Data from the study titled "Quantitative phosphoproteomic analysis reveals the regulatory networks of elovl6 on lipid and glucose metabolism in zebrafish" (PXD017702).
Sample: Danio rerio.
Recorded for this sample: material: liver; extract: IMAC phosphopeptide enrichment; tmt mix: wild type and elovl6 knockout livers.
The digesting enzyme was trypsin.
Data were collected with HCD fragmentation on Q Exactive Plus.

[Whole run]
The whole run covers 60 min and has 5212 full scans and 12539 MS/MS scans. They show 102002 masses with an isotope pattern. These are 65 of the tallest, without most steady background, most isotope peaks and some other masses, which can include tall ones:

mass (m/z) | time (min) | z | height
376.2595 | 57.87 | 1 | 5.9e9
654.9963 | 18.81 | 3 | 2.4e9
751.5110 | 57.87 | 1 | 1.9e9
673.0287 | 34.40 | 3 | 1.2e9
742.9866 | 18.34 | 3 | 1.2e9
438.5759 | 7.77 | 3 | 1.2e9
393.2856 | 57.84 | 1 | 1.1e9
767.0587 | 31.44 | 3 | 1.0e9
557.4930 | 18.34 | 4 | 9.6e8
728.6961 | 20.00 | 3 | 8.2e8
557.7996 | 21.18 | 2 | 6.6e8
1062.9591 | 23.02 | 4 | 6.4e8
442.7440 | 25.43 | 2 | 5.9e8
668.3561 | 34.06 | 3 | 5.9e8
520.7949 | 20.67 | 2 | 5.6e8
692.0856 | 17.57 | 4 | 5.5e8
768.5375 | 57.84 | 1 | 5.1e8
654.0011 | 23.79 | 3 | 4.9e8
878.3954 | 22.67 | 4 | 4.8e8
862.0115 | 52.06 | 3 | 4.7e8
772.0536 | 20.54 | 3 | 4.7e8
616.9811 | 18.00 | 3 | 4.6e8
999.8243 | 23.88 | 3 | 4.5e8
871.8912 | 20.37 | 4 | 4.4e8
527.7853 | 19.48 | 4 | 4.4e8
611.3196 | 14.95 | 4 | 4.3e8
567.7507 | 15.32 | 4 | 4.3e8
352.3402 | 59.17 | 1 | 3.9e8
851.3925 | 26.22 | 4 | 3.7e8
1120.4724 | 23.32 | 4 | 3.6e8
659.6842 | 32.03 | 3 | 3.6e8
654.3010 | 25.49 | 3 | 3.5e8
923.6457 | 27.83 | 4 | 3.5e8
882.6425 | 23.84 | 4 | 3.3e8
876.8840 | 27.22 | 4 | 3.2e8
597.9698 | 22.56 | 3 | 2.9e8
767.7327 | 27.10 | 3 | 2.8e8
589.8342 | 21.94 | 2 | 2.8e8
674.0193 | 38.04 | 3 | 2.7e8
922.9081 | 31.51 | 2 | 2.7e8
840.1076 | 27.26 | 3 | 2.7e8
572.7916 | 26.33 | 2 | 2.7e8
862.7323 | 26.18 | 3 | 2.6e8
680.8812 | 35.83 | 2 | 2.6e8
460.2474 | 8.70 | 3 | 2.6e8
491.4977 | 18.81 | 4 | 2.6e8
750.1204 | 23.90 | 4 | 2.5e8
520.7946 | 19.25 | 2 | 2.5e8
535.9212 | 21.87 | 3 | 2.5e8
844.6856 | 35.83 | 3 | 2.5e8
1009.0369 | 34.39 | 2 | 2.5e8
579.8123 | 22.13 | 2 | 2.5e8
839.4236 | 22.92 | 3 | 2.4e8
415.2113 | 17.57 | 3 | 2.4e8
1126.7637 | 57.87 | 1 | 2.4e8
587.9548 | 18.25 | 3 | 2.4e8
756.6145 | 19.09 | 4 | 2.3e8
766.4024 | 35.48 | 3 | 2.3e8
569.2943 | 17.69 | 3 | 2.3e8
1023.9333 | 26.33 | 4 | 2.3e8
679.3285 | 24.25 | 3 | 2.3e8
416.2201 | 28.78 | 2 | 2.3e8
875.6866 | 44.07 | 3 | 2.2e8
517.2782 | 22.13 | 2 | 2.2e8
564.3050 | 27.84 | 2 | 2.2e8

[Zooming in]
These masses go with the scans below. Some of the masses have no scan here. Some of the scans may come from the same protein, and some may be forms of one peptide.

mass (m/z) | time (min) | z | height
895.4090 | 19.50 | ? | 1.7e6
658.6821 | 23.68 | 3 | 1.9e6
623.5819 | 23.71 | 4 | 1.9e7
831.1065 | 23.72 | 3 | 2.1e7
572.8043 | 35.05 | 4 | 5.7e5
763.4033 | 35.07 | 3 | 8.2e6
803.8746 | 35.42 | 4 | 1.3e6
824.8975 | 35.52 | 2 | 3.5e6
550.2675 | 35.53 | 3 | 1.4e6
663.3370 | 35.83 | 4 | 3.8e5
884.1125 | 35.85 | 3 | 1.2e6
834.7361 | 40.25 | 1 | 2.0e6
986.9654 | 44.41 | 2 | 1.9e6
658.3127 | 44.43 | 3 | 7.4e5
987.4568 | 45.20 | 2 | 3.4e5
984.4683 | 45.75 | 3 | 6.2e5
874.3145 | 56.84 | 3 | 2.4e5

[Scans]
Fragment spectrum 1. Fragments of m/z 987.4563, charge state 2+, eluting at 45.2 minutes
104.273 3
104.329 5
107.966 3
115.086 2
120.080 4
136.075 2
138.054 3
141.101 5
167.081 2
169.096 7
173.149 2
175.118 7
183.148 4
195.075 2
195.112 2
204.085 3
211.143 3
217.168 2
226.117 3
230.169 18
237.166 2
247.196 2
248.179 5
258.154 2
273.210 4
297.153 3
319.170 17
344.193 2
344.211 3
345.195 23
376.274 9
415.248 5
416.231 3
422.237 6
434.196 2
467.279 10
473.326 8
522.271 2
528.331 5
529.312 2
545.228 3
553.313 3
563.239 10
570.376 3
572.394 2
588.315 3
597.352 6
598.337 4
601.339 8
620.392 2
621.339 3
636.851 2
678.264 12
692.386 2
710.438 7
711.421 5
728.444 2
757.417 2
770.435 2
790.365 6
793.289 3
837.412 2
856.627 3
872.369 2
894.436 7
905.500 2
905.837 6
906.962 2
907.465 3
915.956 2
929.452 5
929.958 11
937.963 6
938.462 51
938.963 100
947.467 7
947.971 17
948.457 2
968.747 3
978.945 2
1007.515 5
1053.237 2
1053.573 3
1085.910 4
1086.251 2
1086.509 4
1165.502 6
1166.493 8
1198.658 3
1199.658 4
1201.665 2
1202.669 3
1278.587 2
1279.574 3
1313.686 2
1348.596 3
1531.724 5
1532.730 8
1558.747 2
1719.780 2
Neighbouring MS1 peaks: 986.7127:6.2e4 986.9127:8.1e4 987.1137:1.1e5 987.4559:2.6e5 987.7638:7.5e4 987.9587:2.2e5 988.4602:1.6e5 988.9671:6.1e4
Peak assignments:
938.963	precursor-98^2 13C
938.462	precursor-98^2
230.169	tag ion
319.170	y3
678.264	y6
563.239	y5
1166.493	y10
710.438	b5-98
175.118	y1
597.352	b4-98
415.248	b2
528.331	b3
1199.658	b9-98 13C
1198.658	b9-98
1279.574	y11
793.289	y7
1348.596	y12-98
344.211	b1
545.228	y5-18
978.945	precursor-17^2
434.196	y4
1313.686	b10-98
136.075	imm Y
Top candidate: [TMT6plex]-NAIS[Phospho]LPYLN[Deamidated]DEDSGR
How sure: fairly confident, 90%
From: CDC42 effector protein (Rho GTPase-binding) 4b (cdc42ep4b, E7F7G6)

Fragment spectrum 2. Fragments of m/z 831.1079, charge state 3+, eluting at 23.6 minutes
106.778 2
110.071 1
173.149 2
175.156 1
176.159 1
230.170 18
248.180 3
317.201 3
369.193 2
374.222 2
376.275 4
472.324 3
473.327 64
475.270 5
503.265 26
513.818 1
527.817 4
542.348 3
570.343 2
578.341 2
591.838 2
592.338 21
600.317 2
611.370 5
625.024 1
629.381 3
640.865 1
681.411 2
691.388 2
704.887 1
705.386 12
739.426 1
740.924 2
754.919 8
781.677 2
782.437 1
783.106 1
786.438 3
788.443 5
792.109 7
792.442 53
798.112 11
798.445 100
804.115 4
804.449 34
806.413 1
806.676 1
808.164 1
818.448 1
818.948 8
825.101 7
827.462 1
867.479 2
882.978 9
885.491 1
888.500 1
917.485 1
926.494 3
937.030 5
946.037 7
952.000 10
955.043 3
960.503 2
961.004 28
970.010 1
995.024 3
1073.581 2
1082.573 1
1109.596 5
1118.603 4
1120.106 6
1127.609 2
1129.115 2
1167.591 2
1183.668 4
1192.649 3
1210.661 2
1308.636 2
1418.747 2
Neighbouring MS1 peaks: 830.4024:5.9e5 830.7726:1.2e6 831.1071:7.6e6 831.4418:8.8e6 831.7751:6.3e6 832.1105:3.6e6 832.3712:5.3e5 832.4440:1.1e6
Peak assignments:
798.445	precursor-98^3
473.327	y2
961.004	b14-98^2
503.265	b3
592.338	b7^2
230.170	tag ion
705.386	b9^2
882.978	b12^2
754.919	b10^2
818.948	b11^2
825.101	precursor-18^3
946.037	y13-98^2
475.270	a3
376.275	y1
527.817	b6^2
1183.668	b7
995.024	y13^2
926.494	b13^2
317.201	b1
629.381	y4-98
542.348	y3-98
1210.661	y9-98
1308.636	y9
681.411	internal-EPPK[TMT6plex]
600.317	b4
374.222	b2
640.865	b8^2
917.485	b13-18^2
885.491	y6-98
Top candidate: [TMT6plex]-SGEPPK[TMT6plex]EPEVQQSS[Phospho]PK[TMT6plex]
How sure: fairly confident, 90%
Other candidates: [TMT6plex]-SGEPPK[TMT6plex]EPEVQQS[Phospho]SPK[TMT6plex] [doubtful, 5%]
The site of the modification is ambiguous.
From: CDC42 effector protein (Rho GTPase-binding) 4b (cdc42ep4b, E7F7G6)

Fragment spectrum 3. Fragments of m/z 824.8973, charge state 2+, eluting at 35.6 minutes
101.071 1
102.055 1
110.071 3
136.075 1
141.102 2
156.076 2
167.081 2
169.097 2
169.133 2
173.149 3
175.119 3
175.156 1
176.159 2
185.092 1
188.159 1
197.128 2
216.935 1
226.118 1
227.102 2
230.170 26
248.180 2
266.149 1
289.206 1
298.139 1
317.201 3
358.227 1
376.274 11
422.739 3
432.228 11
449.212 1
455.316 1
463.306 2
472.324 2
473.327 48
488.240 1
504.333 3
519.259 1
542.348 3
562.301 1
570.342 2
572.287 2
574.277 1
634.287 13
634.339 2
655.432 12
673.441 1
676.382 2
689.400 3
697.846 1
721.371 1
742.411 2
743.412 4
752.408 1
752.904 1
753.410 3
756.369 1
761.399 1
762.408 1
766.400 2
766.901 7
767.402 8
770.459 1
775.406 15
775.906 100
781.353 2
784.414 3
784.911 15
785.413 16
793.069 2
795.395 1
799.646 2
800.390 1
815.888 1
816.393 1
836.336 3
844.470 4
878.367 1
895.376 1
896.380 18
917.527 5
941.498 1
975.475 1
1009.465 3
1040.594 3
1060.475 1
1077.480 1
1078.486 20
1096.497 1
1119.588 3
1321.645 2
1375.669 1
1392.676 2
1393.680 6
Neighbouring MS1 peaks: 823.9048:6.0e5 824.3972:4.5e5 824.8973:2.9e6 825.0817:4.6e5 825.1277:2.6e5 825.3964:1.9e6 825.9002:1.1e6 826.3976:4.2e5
Peak assignments:
775.906	precursor-98^2
473.327	y2
230.170	tag ion
1078.486	b8-98
896.380	b6
634.287	b4
655.432	y4-98
432.228	b2
376.274	y1
917.527	y6-98
317.201	b1
1009.465	b7
753.410	y4
1119.588	y8-98
542.348	y3-98
781.353	b5
519.259	b3
816.393	precursor-18^2 13C
770.459	y5-98
289.206	a1
878.367	b6-18
815.888	precursor-18^2
455.316	y2-18
Top candidate: [TMT6plex]-SDSDFDLS[Phospho]PK[TMT6plex]
How sure: confident, 99%
From: 3',5'-cyclic-AMP phosphodiesterase 4C isoform X1 (pde4cb, A0AC58GRN1)

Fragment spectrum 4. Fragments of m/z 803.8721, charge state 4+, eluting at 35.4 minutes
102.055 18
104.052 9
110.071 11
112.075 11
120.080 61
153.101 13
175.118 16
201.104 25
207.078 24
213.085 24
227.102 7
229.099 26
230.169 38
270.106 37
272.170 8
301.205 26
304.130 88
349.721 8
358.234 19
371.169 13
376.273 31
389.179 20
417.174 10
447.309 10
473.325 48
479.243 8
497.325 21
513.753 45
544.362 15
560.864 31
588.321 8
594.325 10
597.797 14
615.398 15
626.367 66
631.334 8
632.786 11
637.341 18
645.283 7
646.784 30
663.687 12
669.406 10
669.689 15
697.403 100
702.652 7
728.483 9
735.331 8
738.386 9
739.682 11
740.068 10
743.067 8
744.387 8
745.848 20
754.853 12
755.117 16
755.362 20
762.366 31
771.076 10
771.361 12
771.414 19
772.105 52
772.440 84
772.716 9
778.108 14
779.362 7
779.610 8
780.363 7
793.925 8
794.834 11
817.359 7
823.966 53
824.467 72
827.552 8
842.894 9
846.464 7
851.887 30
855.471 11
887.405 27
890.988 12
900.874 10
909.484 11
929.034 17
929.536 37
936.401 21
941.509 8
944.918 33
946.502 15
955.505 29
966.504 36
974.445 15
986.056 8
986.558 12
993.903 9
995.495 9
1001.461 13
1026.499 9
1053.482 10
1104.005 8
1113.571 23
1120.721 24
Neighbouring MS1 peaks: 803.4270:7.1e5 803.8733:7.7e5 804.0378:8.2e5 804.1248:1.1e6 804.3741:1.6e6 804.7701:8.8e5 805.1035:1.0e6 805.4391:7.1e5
Peak assignments:
697.403	b5
626.367	b4
120.080	imm F
230.169	tag ion
270.106	internal-PDG
966.504	b8
944.918	y17-98^2
762.366	y6
851.887	y15-98^2
887.405	y16-98^2
301.205	b1
1113.571	b9
936.401	y16^2
497.325	b3
745.848	y13-98^2
102.055	imm E
175.118	y1
974.445	y8
1001.461	y18-98^2
110.071	imm H
794.834	y13^2
909.484	b7
417.174	internal-PDGF
669.406	a5
900.874	y15^2
993.903	y17^2
479.243	y4-18
645.283	internal-PDGFID
Top candidate: [TMT6plex]-APVEAPDGFIDAPDGFRSS[Phospho]PDHQQHGR
How sure: leaning, 70%
Other candidates: [TMT6plex]-APVEAPDGFIDAPDGFRS[Phospho]SPDHQQHGR [doubtful, 25%]
The site of the modification is ambiguous.
From: Specifically androgen-regulated gene protein (LOC101883471, A0A8M2B998)

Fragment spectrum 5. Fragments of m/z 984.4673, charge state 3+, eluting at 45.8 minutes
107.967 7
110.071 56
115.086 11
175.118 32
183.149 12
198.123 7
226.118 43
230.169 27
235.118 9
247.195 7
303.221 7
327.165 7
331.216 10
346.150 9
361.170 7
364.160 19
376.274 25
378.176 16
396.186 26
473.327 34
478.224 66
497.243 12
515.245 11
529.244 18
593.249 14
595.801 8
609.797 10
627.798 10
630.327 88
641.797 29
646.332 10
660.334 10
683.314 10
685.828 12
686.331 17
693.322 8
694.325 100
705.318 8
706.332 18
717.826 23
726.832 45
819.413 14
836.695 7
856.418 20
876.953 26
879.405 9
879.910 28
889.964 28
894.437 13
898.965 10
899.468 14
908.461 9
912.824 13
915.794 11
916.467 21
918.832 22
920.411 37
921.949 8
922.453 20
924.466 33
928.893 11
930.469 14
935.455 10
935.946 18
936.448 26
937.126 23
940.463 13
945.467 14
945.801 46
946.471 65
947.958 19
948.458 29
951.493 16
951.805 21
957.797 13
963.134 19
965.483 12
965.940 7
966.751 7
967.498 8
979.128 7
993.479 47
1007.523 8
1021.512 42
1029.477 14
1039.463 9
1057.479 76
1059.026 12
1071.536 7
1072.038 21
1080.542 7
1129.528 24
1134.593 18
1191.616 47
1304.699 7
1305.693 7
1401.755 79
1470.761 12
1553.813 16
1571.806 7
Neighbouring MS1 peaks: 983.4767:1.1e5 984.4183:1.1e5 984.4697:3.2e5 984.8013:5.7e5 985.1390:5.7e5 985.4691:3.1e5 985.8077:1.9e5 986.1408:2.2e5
Peak assignments:
694.325	b4
630.327	b4-64
1401.755	y13
1057.479	b7
478.224	y4
110.071	imm H
1191.616	y11
993.479	b7-64
726.832	b11-98^2
226.118	internal-PQ
1021.512	y9
920.411	b6
175.118	y1
948.458	y17^2 13C
641.797	b9^2
230.169	tag ion
1129.528	y20^2
951.805	precursor-98^3
856.418	b6-64
963.134	precursor-64^3
947.958	y17^2
364.160	internal-PEH
529.244	b7^2
706.332	y6
1134.593	y10
899.468	y17-98^2 13C
1029.477	a7
819.413	y7
593.249	y5
1470.761	y14-98
331.216	b1
898.965	y17-98^2
683.314	b10-18^2
1039.463	b7-18
235.118	internal-HP
346.150	internal-PEH-18
327.165	internal-PQT
965.940	b15^2
1305.693	y12 13C
198.123	internal-PQ-28
1571.806	y15-98
1304.699	y12
1080.542	y20-98^2
303.221	a1
Top candidate: [TMT6plex]-TM[Oxidation]TDPEHPQTS[Phospho]PLGITTILDSSER
How sure: leaning, 70%
Other candidates: [TMT6plex]-TM[Oxidation]TDPEHPQT[Phospho]SPLGITTILDSSER [doubtful, 30%]
The site of the modification is ambiguous.
From: 3',5'-cyclic-AMP phosphodiesterase 4C isoform X1 (pde4cb, A0AC58GRN1)

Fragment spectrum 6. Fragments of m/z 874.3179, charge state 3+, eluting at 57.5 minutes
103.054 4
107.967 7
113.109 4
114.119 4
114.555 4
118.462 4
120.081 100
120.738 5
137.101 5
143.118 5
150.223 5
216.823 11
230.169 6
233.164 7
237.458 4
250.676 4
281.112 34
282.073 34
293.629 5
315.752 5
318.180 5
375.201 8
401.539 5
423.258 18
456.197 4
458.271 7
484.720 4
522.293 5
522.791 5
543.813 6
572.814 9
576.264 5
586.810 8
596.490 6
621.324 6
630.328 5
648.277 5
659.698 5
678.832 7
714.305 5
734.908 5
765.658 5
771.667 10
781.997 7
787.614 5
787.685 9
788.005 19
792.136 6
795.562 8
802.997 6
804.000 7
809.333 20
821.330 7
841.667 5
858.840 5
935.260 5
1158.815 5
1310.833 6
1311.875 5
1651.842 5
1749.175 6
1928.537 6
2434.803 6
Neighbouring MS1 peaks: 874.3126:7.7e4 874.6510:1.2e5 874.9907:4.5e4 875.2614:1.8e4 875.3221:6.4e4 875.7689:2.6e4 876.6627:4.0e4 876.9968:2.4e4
Peak assignments: no ion series assigned
Top candidate: none found

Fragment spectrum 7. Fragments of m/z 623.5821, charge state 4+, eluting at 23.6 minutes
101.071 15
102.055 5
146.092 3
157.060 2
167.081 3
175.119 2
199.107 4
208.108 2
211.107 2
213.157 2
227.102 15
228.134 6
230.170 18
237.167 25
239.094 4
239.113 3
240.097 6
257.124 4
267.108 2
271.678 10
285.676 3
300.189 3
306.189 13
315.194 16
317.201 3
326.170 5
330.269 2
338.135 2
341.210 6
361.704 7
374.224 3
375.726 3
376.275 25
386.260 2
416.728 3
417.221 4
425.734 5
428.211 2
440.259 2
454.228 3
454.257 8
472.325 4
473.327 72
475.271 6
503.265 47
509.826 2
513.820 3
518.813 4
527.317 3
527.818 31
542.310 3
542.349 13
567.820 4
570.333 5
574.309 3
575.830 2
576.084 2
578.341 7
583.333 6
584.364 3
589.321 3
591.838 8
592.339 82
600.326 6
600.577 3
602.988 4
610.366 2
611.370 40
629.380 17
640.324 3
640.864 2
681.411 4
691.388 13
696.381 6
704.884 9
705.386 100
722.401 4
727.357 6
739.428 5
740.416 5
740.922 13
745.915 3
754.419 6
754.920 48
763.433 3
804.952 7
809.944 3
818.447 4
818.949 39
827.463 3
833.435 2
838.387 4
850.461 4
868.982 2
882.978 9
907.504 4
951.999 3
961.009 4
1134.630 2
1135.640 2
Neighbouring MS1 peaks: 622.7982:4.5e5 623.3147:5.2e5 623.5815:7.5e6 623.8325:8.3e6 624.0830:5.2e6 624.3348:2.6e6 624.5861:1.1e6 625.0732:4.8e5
The same neutral mass as scan 2, in a different charge state and at about the same time. The peaks in common include that scan's b7^2, b8^2, b9^2, b10^2, b11^2, b12^2, y1 and y2.
Peak assignments:
705.386	b9^2
592.339	b7^2
473.327	y2
754.920	b10^2
503.265	b3
818.949	b11^2
527.818	b6^2
376.275	y1
237.167	y2^2
230.170	tag ion
629.380	y4-98
315.194	y4-98^2
227.102	internal-EP
101.071	imm Q
542.349	y3-98
271.678	y3-98^2
882.978	b12^2
583.333	b7-18^2
475.271	a3
696.381	b9-18^2
727.357	y4
228.134	internal-VQ
326.170	internal-PEV
102.055	imm E
199.107	internal-EP-28
257.124	internal-QQ
907.504	internal-PPK[TMT6plex]EPE
518.813	b6-18^2
681.411	internal-EPPK[TMT6plex]
961.009	b14-98^2
838.387	y5-17
454.228	internal-PEVQ
809.944	b11-18^2
640.324	y3
374.224	b2
745.915	b10-18^2
317.201	b1
640.864	b8^2
428.211	y5^2
Top candidate: [TMT6plex]-SGEPPK[TMT6plex]EPEVQQSS[Phospho]PK[TMT6plex]
How sure: confident, 99%
From: CDC42 effector protein (Rho GTPase-binding) 4b (cdc42ep4b, E7F7G6)

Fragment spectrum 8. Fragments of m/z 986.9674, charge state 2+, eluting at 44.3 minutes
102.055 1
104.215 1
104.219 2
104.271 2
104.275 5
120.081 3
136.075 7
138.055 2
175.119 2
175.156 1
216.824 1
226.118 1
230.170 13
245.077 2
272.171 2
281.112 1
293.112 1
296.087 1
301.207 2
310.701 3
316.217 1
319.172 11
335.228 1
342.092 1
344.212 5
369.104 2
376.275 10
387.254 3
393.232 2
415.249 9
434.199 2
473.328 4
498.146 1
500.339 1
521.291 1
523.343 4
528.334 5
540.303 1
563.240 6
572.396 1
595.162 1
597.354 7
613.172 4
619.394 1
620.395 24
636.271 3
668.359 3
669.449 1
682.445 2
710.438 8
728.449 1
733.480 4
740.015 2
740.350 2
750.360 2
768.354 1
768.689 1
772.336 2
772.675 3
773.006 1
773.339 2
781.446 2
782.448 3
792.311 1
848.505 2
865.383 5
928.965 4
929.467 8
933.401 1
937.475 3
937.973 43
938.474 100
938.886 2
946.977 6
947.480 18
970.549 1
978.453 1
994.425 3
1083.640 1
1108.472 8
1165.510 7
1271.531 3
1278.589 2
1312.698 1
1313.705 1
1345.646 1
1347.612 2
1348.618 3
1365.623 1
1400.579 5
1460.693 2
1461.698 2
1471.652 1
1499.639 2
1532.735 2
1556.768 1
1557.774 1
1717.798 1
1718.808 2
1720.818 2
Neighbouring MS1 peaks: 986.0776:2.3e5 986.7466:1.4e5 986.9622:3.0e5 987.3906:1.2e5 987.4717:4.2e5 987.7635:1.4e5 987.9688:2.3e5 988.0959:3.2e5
Relative to scan 1, this peptide measures about 0.98 Da lighter. Recurring here: scan 1's b1, b2, b3, y1, y3, y4 and y5. Shifted by that mass: that scan's y7 to 792.311, y10 to 1165.510, y11 to 1278.589.
Peak assignments:
937.973	precursor-98^2
230.170	tag ion
319.172	y3
415.249	b2
710.438	b5-98
136.075	imm Y
1165.510	y10
597.354	b4-98
563.240	y5
528.334	b3
344.212	b1
1348.618	y12-98 13C
387.254	a2
175.119	y1
1278.589	y11
1347.612	y12-98
1461.698	y13-98 13C
434.199	y4
1460.693	y13-98
316.217	a1
978.453	precursor-17^2
1557.774	b12-98 13C
1313.705	b10-98 13C
1312.698	b10-98
500.339	a3
1083.640	b8-98
792.311	y7
970.549	b7-98
102.055	imm E
1556.768	b12-98
Top candidate: [TMT6plex]-NAIS[Phospho]LPYLNDEDSGR
How sure: confident, 99%
From: CDC42 effector protein (Rho GTPase-binding) 4b (cdc42ep4b, E7F7G6)

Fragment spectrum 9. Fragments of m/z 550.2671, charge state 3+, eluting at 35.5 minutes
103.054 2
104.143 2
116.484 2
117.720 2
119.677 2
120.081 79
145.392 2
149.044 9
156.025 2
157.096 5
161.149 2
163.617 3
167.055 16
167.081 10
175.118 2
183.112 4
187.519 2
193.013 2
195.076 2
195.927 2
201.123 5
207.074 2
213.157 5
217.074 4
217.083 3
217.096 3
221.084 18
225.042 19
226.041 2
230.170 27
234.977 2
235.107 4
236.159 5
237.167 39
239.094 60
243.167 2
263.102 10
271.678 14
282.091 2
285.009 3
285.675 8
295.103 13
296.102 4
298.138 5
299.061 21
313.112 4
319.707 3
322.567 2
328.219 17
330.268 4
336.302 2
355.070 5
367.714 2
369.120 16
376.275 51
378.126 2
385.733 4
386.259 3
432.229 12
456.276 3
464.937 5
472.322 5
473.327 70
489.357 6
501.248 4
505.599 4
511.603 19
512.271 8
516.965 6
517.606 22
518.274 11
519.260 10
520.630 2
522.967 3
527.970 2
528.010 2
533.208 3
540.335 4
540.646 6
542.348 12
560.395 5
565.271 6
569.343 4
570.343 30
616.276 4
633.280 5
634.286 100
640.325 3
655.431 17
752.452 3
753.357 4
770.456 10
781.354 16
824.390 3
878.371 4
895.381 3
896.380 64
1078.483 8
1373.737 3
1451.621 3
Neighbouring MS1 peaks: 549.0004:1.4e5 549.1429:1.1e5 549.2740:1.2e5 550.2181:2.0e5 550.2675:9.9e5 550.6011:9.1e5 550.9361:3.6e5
Same neutral mass as scan 3, at another charge and at about the same time. Shared peaks include scan 3's b2, b3, b4, b5, b6, y1 and y2.
Peak assignments:
634.286	b4
120.081	imm F
473.327	y2
896.380	b6
376.275	y1
237.167	y2^2
230.170	tag ion
517.606	precursor-98^3
328.219	y4-98^2
655.431	y4-98
781.354	b5
271.678	y3-98^2
542.348	y3-98
432.229	b2
263.102	internal-DF
519.260	b3
770.456	y5-98
1078.483	b8-98
235.107	internal-DF-28
753.357	a5
385.733	y5-98^2
501.248	b3-18
616.276	b4-18
878.371	b6-18
640.325	y3
378.126	internal-DFD
Top candidate: [TMT6plex]-SDSDFDLS[Phospho]PK[TMT6plex]
How sure: confident, 99%
From: 3',5'-cyclic-AMP phosphodiesterase 4C isoform X1 (pde4cb, A0AC58GRN1)

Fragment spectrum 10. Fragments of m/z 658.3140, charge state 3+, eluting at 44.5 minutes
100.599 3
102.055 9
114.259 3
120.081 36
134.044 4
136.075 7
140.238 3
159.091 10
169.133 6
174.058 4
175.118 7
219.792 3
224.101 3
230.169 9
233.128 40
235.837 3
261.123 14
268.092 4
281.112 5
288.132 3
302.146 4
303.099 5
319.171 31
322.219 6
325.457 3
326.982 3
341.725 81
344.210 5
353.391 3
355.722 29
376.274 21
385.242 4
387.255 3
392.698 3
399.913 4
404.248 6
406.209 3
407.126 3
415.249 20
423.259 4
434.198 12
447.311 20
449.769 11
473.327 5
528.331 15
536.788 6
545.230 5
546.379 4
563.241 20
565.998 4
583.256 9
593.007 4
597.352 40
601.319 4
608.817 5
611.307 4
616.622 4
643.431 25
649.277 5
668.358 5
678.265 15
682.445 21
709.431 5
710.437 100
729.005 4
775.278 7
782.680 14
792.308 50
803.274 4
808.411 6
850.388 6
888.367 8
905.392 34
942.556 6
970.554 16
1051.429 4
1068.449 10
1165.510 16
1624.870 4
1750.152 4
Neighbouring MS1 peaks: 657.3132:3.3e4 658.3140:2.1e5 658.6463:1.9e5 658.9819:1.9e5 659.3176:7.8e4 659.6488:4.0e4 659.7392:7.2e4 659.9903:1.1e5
Same neutral mass as scan 8, at another charge and at about the same time. Recurring here: scan 8's b2, b3, y1, y3, y4, y5, y7 and y10.
Peak assignments:
710.437	b5-98
792.308	y7
597.352	b4-98
233.128	internal-PY-28
905.392	y8
319.171	y3
563.241	y5
415.249	b2
1165.510	y10
970.554	b7-98
528.331	b3
678.265	y6
261.123	internal-PY
434.198	y4
1068.449	y9
583.256	y10^2
230.169	tag ion
102.055	imm E
888.367	y8-17
775.278	y7-17
136.075	imm Y
175.118	y1
808.411	b5
344.210	b1
545.230	y5-18
302.146	y3-17
1051.429	y9-17
387.255	a2
Top candidate: [TMT6plex]-NAIS[Phospho]LPYLNDEDSGR
How sure: confident, 99%
From: CDC42 effector protein (Rho GTPase-binding) 4b (cdc42ep4b, E7F7G6)

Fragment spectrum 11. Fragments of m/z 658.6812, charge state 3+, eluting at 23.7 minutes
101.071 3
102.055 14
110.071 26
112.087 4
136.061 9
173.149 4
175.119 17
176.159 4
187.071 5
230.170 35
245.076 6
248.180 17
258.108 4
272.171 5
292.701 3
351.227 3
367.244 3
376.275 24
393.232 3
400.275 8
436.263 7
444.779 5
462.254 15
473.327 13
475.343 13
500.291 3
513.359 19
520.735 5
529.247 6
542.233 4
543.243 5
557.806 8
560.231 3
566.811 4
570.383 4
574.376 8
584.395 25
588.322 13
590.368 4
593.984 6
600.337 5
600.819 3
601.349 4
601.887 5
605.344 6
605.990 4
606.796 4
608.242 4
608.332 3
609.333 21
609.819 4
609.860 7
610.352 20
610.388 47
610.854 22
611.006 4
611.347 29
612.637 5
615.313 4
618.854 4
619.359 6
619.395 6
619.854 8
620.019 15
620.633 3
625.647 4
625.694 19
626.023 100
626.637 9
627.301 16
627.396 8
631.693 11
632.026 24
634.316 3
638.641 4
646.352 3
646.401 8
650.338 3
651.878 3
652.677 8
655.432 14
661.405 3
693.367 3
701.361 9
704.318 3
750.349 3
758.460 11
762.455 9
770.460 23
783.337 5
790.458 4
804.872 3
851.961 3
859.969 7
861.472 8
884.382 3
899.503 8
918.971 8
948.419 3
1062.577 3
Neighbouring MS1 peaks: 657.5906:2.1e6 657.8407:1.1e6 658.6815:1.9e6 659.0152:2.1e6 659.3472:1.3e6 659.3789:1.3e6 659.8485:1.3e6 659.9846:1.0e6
Peak assignments:
626.023	precursor-98^3
230.170	tag ion
376.275	y1
475.343	y2
762.455	y5
701.361	b11-98^2
557.806	b8-98^2
652.677	precursor-18^3
436.263	b6-98^2
590.368	y3
112.087	imm R-17
606.796	b8^2
500.291	b7-98^2
661.405	y4
750.349	b11^2
101.071	imm Q
608.332	b9-98^2
351.227	b4^2
Top candidate: [TMT6plex]-TLTRTS[Phospho]QDTADVK[TMT6plex]
How sure: leaning, 65%
Other candidates: [TMT6plex]-TLTRT[Phospho]SQDTADVK[TMT6plex] [doubtful, 20%]; [TMT6plex]-T[Phospho]LTRTSQDTADVK[TMT6plex] [doubtful, 5%]
The site of the modification is ambiguous.
From: Nuclear pore complex protein Nup93 (dye, Q7ZU29)

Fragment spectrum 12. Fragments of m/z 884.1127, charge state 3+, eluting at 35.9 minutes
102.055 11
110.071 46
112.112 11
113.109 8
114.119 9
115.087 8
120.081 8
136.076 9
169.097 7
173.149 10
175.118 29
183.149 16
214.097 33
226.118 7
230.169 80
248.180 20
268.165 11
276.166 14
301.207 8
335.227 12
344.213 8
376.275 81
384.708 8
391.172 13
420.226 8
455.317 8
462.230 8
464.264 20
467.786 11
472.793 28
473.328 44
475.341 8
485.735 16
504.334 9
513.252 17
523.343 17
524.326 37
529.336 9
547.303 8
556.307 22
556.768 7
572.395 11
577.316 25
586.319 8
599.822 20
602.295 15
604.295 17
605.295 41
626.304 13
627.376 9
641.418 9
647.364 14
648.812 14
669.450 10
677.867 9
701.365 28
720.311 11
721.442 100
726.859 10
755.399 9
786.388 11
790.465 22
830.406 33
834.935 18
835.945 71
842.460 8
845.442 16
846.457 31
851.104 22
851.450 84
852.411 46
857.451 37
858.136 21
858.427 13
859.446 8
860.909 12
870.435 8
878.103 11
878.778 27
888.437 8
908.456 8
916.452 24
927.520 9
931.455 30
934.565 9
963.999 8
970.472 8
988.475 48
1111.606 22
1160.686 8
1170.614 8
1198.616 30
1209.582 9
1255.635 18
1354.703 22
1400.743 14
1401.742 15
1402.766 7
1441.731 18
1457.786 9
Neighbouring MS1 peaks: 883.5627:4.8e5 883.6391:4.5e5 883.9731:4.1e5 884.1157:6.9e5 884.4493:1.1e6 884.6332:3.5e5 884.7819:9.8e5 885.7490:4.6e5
Peak assignments:
721.442	y4
851.450	precursor-98^3
376.275	y1
230.169	tag ion
988.475	b7
110.071	imm H
605.295	y8^2
830.406	b5
1198.616	b9
931.455	b6
701.365	b4
916.452	b16-98^2
1354.703	b11
790.465	y5-98
1111.606	y8-98
556.307	y8-98^2
464.264	y6-98^2
599.822	y9-98^2
1255.635	b10
1441.731	b12
513.252	y6^2
523.343	y2
602.295	b3
648.812	y9^2
878.103	precursor-18^3
268.165	internal-GPI
102.055	imm E
726.859	y11^2
1209.582	y8
677.867	y11-98^2
927.520	y6-98
870.435	y5-18
888.437	y5
120.081	imm F
1170.614	a9
344.213	b1
970.472	b7-18
556.768	y7^2
Top candidate: [TMT6plex]-NEEVETGPIGVSPSHS[Phospho]PTFK[TMT6plex]
How sure: confident, 99%
From: Specifically androgen-regulated gene protein (LOC101883471, A0A8M2B998)

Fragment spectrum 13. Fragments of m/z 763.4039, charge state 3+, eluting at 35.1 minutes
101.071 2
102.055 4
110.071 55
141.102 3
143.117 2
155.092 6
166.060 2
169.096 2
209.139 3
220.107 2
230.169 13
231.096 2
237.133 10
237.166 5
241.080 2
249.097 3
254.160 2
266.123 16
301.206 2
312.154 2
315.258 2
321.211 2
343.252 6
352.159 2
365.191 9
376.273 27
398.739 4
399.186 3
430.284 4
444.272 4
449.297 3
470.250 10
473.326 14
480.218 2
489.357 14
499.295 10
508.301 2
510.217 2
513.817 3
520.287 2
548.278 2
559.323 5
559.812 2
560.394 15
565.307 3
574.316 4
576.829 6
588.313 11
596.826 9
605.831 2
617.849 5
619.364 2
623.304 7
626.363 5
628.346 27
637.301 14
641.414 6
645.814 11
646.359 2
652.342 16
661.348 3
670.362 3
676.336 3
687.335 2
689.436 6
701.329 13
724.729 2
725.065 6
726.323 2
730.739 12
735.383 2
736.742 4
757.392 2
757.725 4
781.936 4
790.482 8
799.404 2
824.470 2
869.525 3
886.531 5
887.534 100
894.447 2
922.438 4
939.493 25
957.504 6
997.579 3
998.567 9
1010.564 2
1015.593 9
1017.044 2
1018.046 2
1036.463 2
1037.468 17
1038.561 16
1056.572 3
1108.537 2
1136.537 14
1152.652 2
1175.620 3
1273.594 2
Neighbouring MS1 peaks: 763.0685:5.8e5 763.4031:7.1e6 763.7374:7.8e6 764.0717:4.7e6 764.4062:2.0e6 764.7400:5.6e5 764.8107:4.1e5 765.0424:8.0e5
Peak assignments:
887.534	y6
110.071	imm H
376.273	y1
628.346	b4-98
939.493	b7-98
1037.468	b7
266.123	internal-HQ
652.342	b10-98^2
1038.561	b8-98
560.394	y3
637.301	b9^2
1136.537	b8
489.357	y2
230.169	tag ion
701.329	b10^2
730.739	precursor-98^3
588.313	b9-98^2
237.133	internal-VH
499.295	y7-18^2
998.567	y7-17
365.191	internal-VHQ
1015.593	y7
790.482	y5
343.252	b1
689.436	y4
576.829	y8^2
559.323	b3
626.363	y9^2
617.849	y9-17^2
102.055	imm E
444.272	y6^2
757.725	precursor-17^3
781.936	y12^2
922.438	b6
430.284	b2
209.139	internal-VH-28
869.525	y6-18
399.186	internal-PTEA
676.336	internal-PVDVHQ
1175.620	b9-98
997.579	y7-18
824.470	b6-98
315.258	a1
1108.537	a8
312.154	internal-PVD
1273.594	b9
352.159	internal-DVH
480.218	internal-DVHQ
548.278	internal-PVDVH
231.096	internal-TE
726.323	b4
1152.652	y8
101.071	imm Q
757.392	precursor-18^3
508.301	y7^2
894.447	a6
Top candidate: [TMT6plex]-LSES[Phospho]PVDVHQPTEAIK[TMT6plex]
How sure: confident, 99%
From: Specifically androgen-regulated gene protein (LOC101883471, A0A8M2B998)

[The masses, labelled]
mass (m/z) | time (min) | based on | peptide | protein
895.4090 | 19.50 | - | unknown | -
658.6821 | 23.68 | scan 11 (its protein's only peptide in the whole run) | [TMT6plex]-TLTRTS[Phospho]QDTADVK[TMT6plex] (site uncertain) | dye (rests on one peptide)
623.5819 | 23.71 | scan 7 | [TMT6plex]-SGEPPK[TMT6plex]EPEVQQSS[Phospho]PK[TMT6plex] | cdc42ep4b
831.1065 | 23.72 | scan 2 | [TMT6plex]-SGEPPK[TMT6plex]EPEVQQSS[Phospho]PK[TMT6plex] (site uncertain) | cdc42ep4b
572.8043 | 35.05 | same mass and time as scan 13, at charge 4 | [TMT6plex]-LSES[Phospho]PVDVHQPTEAIK[TMT6plex] | Specifically androgen-regulated gene protein (A0A8M2B998)
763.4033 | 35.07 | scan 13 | [TMT6plex]-LSES[Phospho]PVDVHQPTEAIK[TMT6plex] | Specifically androgen-regulated gene protein (A0A8M2B998)
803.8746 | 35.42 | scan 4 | [TMT6plex]-APVEAPDGFIDAPDGFRSS[Phospho]PDHQQHGR (site uncertain) | Specifically androgen-regulated gene protein (A0A8M2B998)
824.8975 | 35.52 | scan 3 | [TMT6plex]-SDSDFDLS[Phospho]PK[TMT6plex] | pde4cb
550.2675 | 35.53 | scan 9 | [TMT6plex]-SDSDFDLS[Phospho]PK[TMT6plex] | pde4cb
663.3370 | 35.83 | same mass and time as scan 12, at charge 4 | [TMT6plex]-NEEVETGPIGVSPSHS[Phospho]PTFK[TMT6plex] | Specifically androgen-regulated gene protein (A0A8M2B998)
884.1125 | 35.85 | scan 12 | [TMT6plex]-NEEVETGPIGVSPSHS[Phospho]PTFK[TMT6plex] | Specifically androgen-regulated gene protein (A0A8M2B998)
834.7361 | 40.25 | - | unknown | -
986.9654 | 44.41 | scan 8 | [TMT6plex]-NAIS[Phospho]LPYLNDEDSGR | cdc42ep4b
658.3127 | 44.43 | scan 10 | [TMT6plex]-NAIS[Phospho]LPYLNDEDSGR | cdc42ep4b
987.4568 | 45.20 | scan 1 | [TMT6plex]-NAIS[Phospho]LPYLN[Deamidated]DEDSGR | cdc42ep4b
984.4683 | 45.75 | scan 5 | [TMT6plex]-TM[Oxidation]TDPEHPQTS[Phospho]PLGITTILDSSER (site uncertain) | pde4cb
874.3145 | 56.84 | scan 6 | unknown | -

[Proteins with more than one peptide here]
- Scans 1, 2, 7, 8 and 10: 2 peptides of CDC42 effector protein (Rho GTPase-binding) 4b (cdc42ep4b, E7F7G6). These scans cover residues 57-72 and 111-125 of its 336 residues.
- Scans 3, 5 and 9: 2 peptides of 3',5'-cyclic-AMP phosphodiesterase 4C isoform X1 (pde4cb, A0AC58GRN1). These scans cover residues 109-118 and 677-700 of its 723 residues.
- Scans 4, 12 and 13: 3 peptides of Specifically androgen-regulated gene protein (LOC101883471, A0A8M2B998). These scans cover residues 150-176, 426-445 and 469-484 of its 609 residues.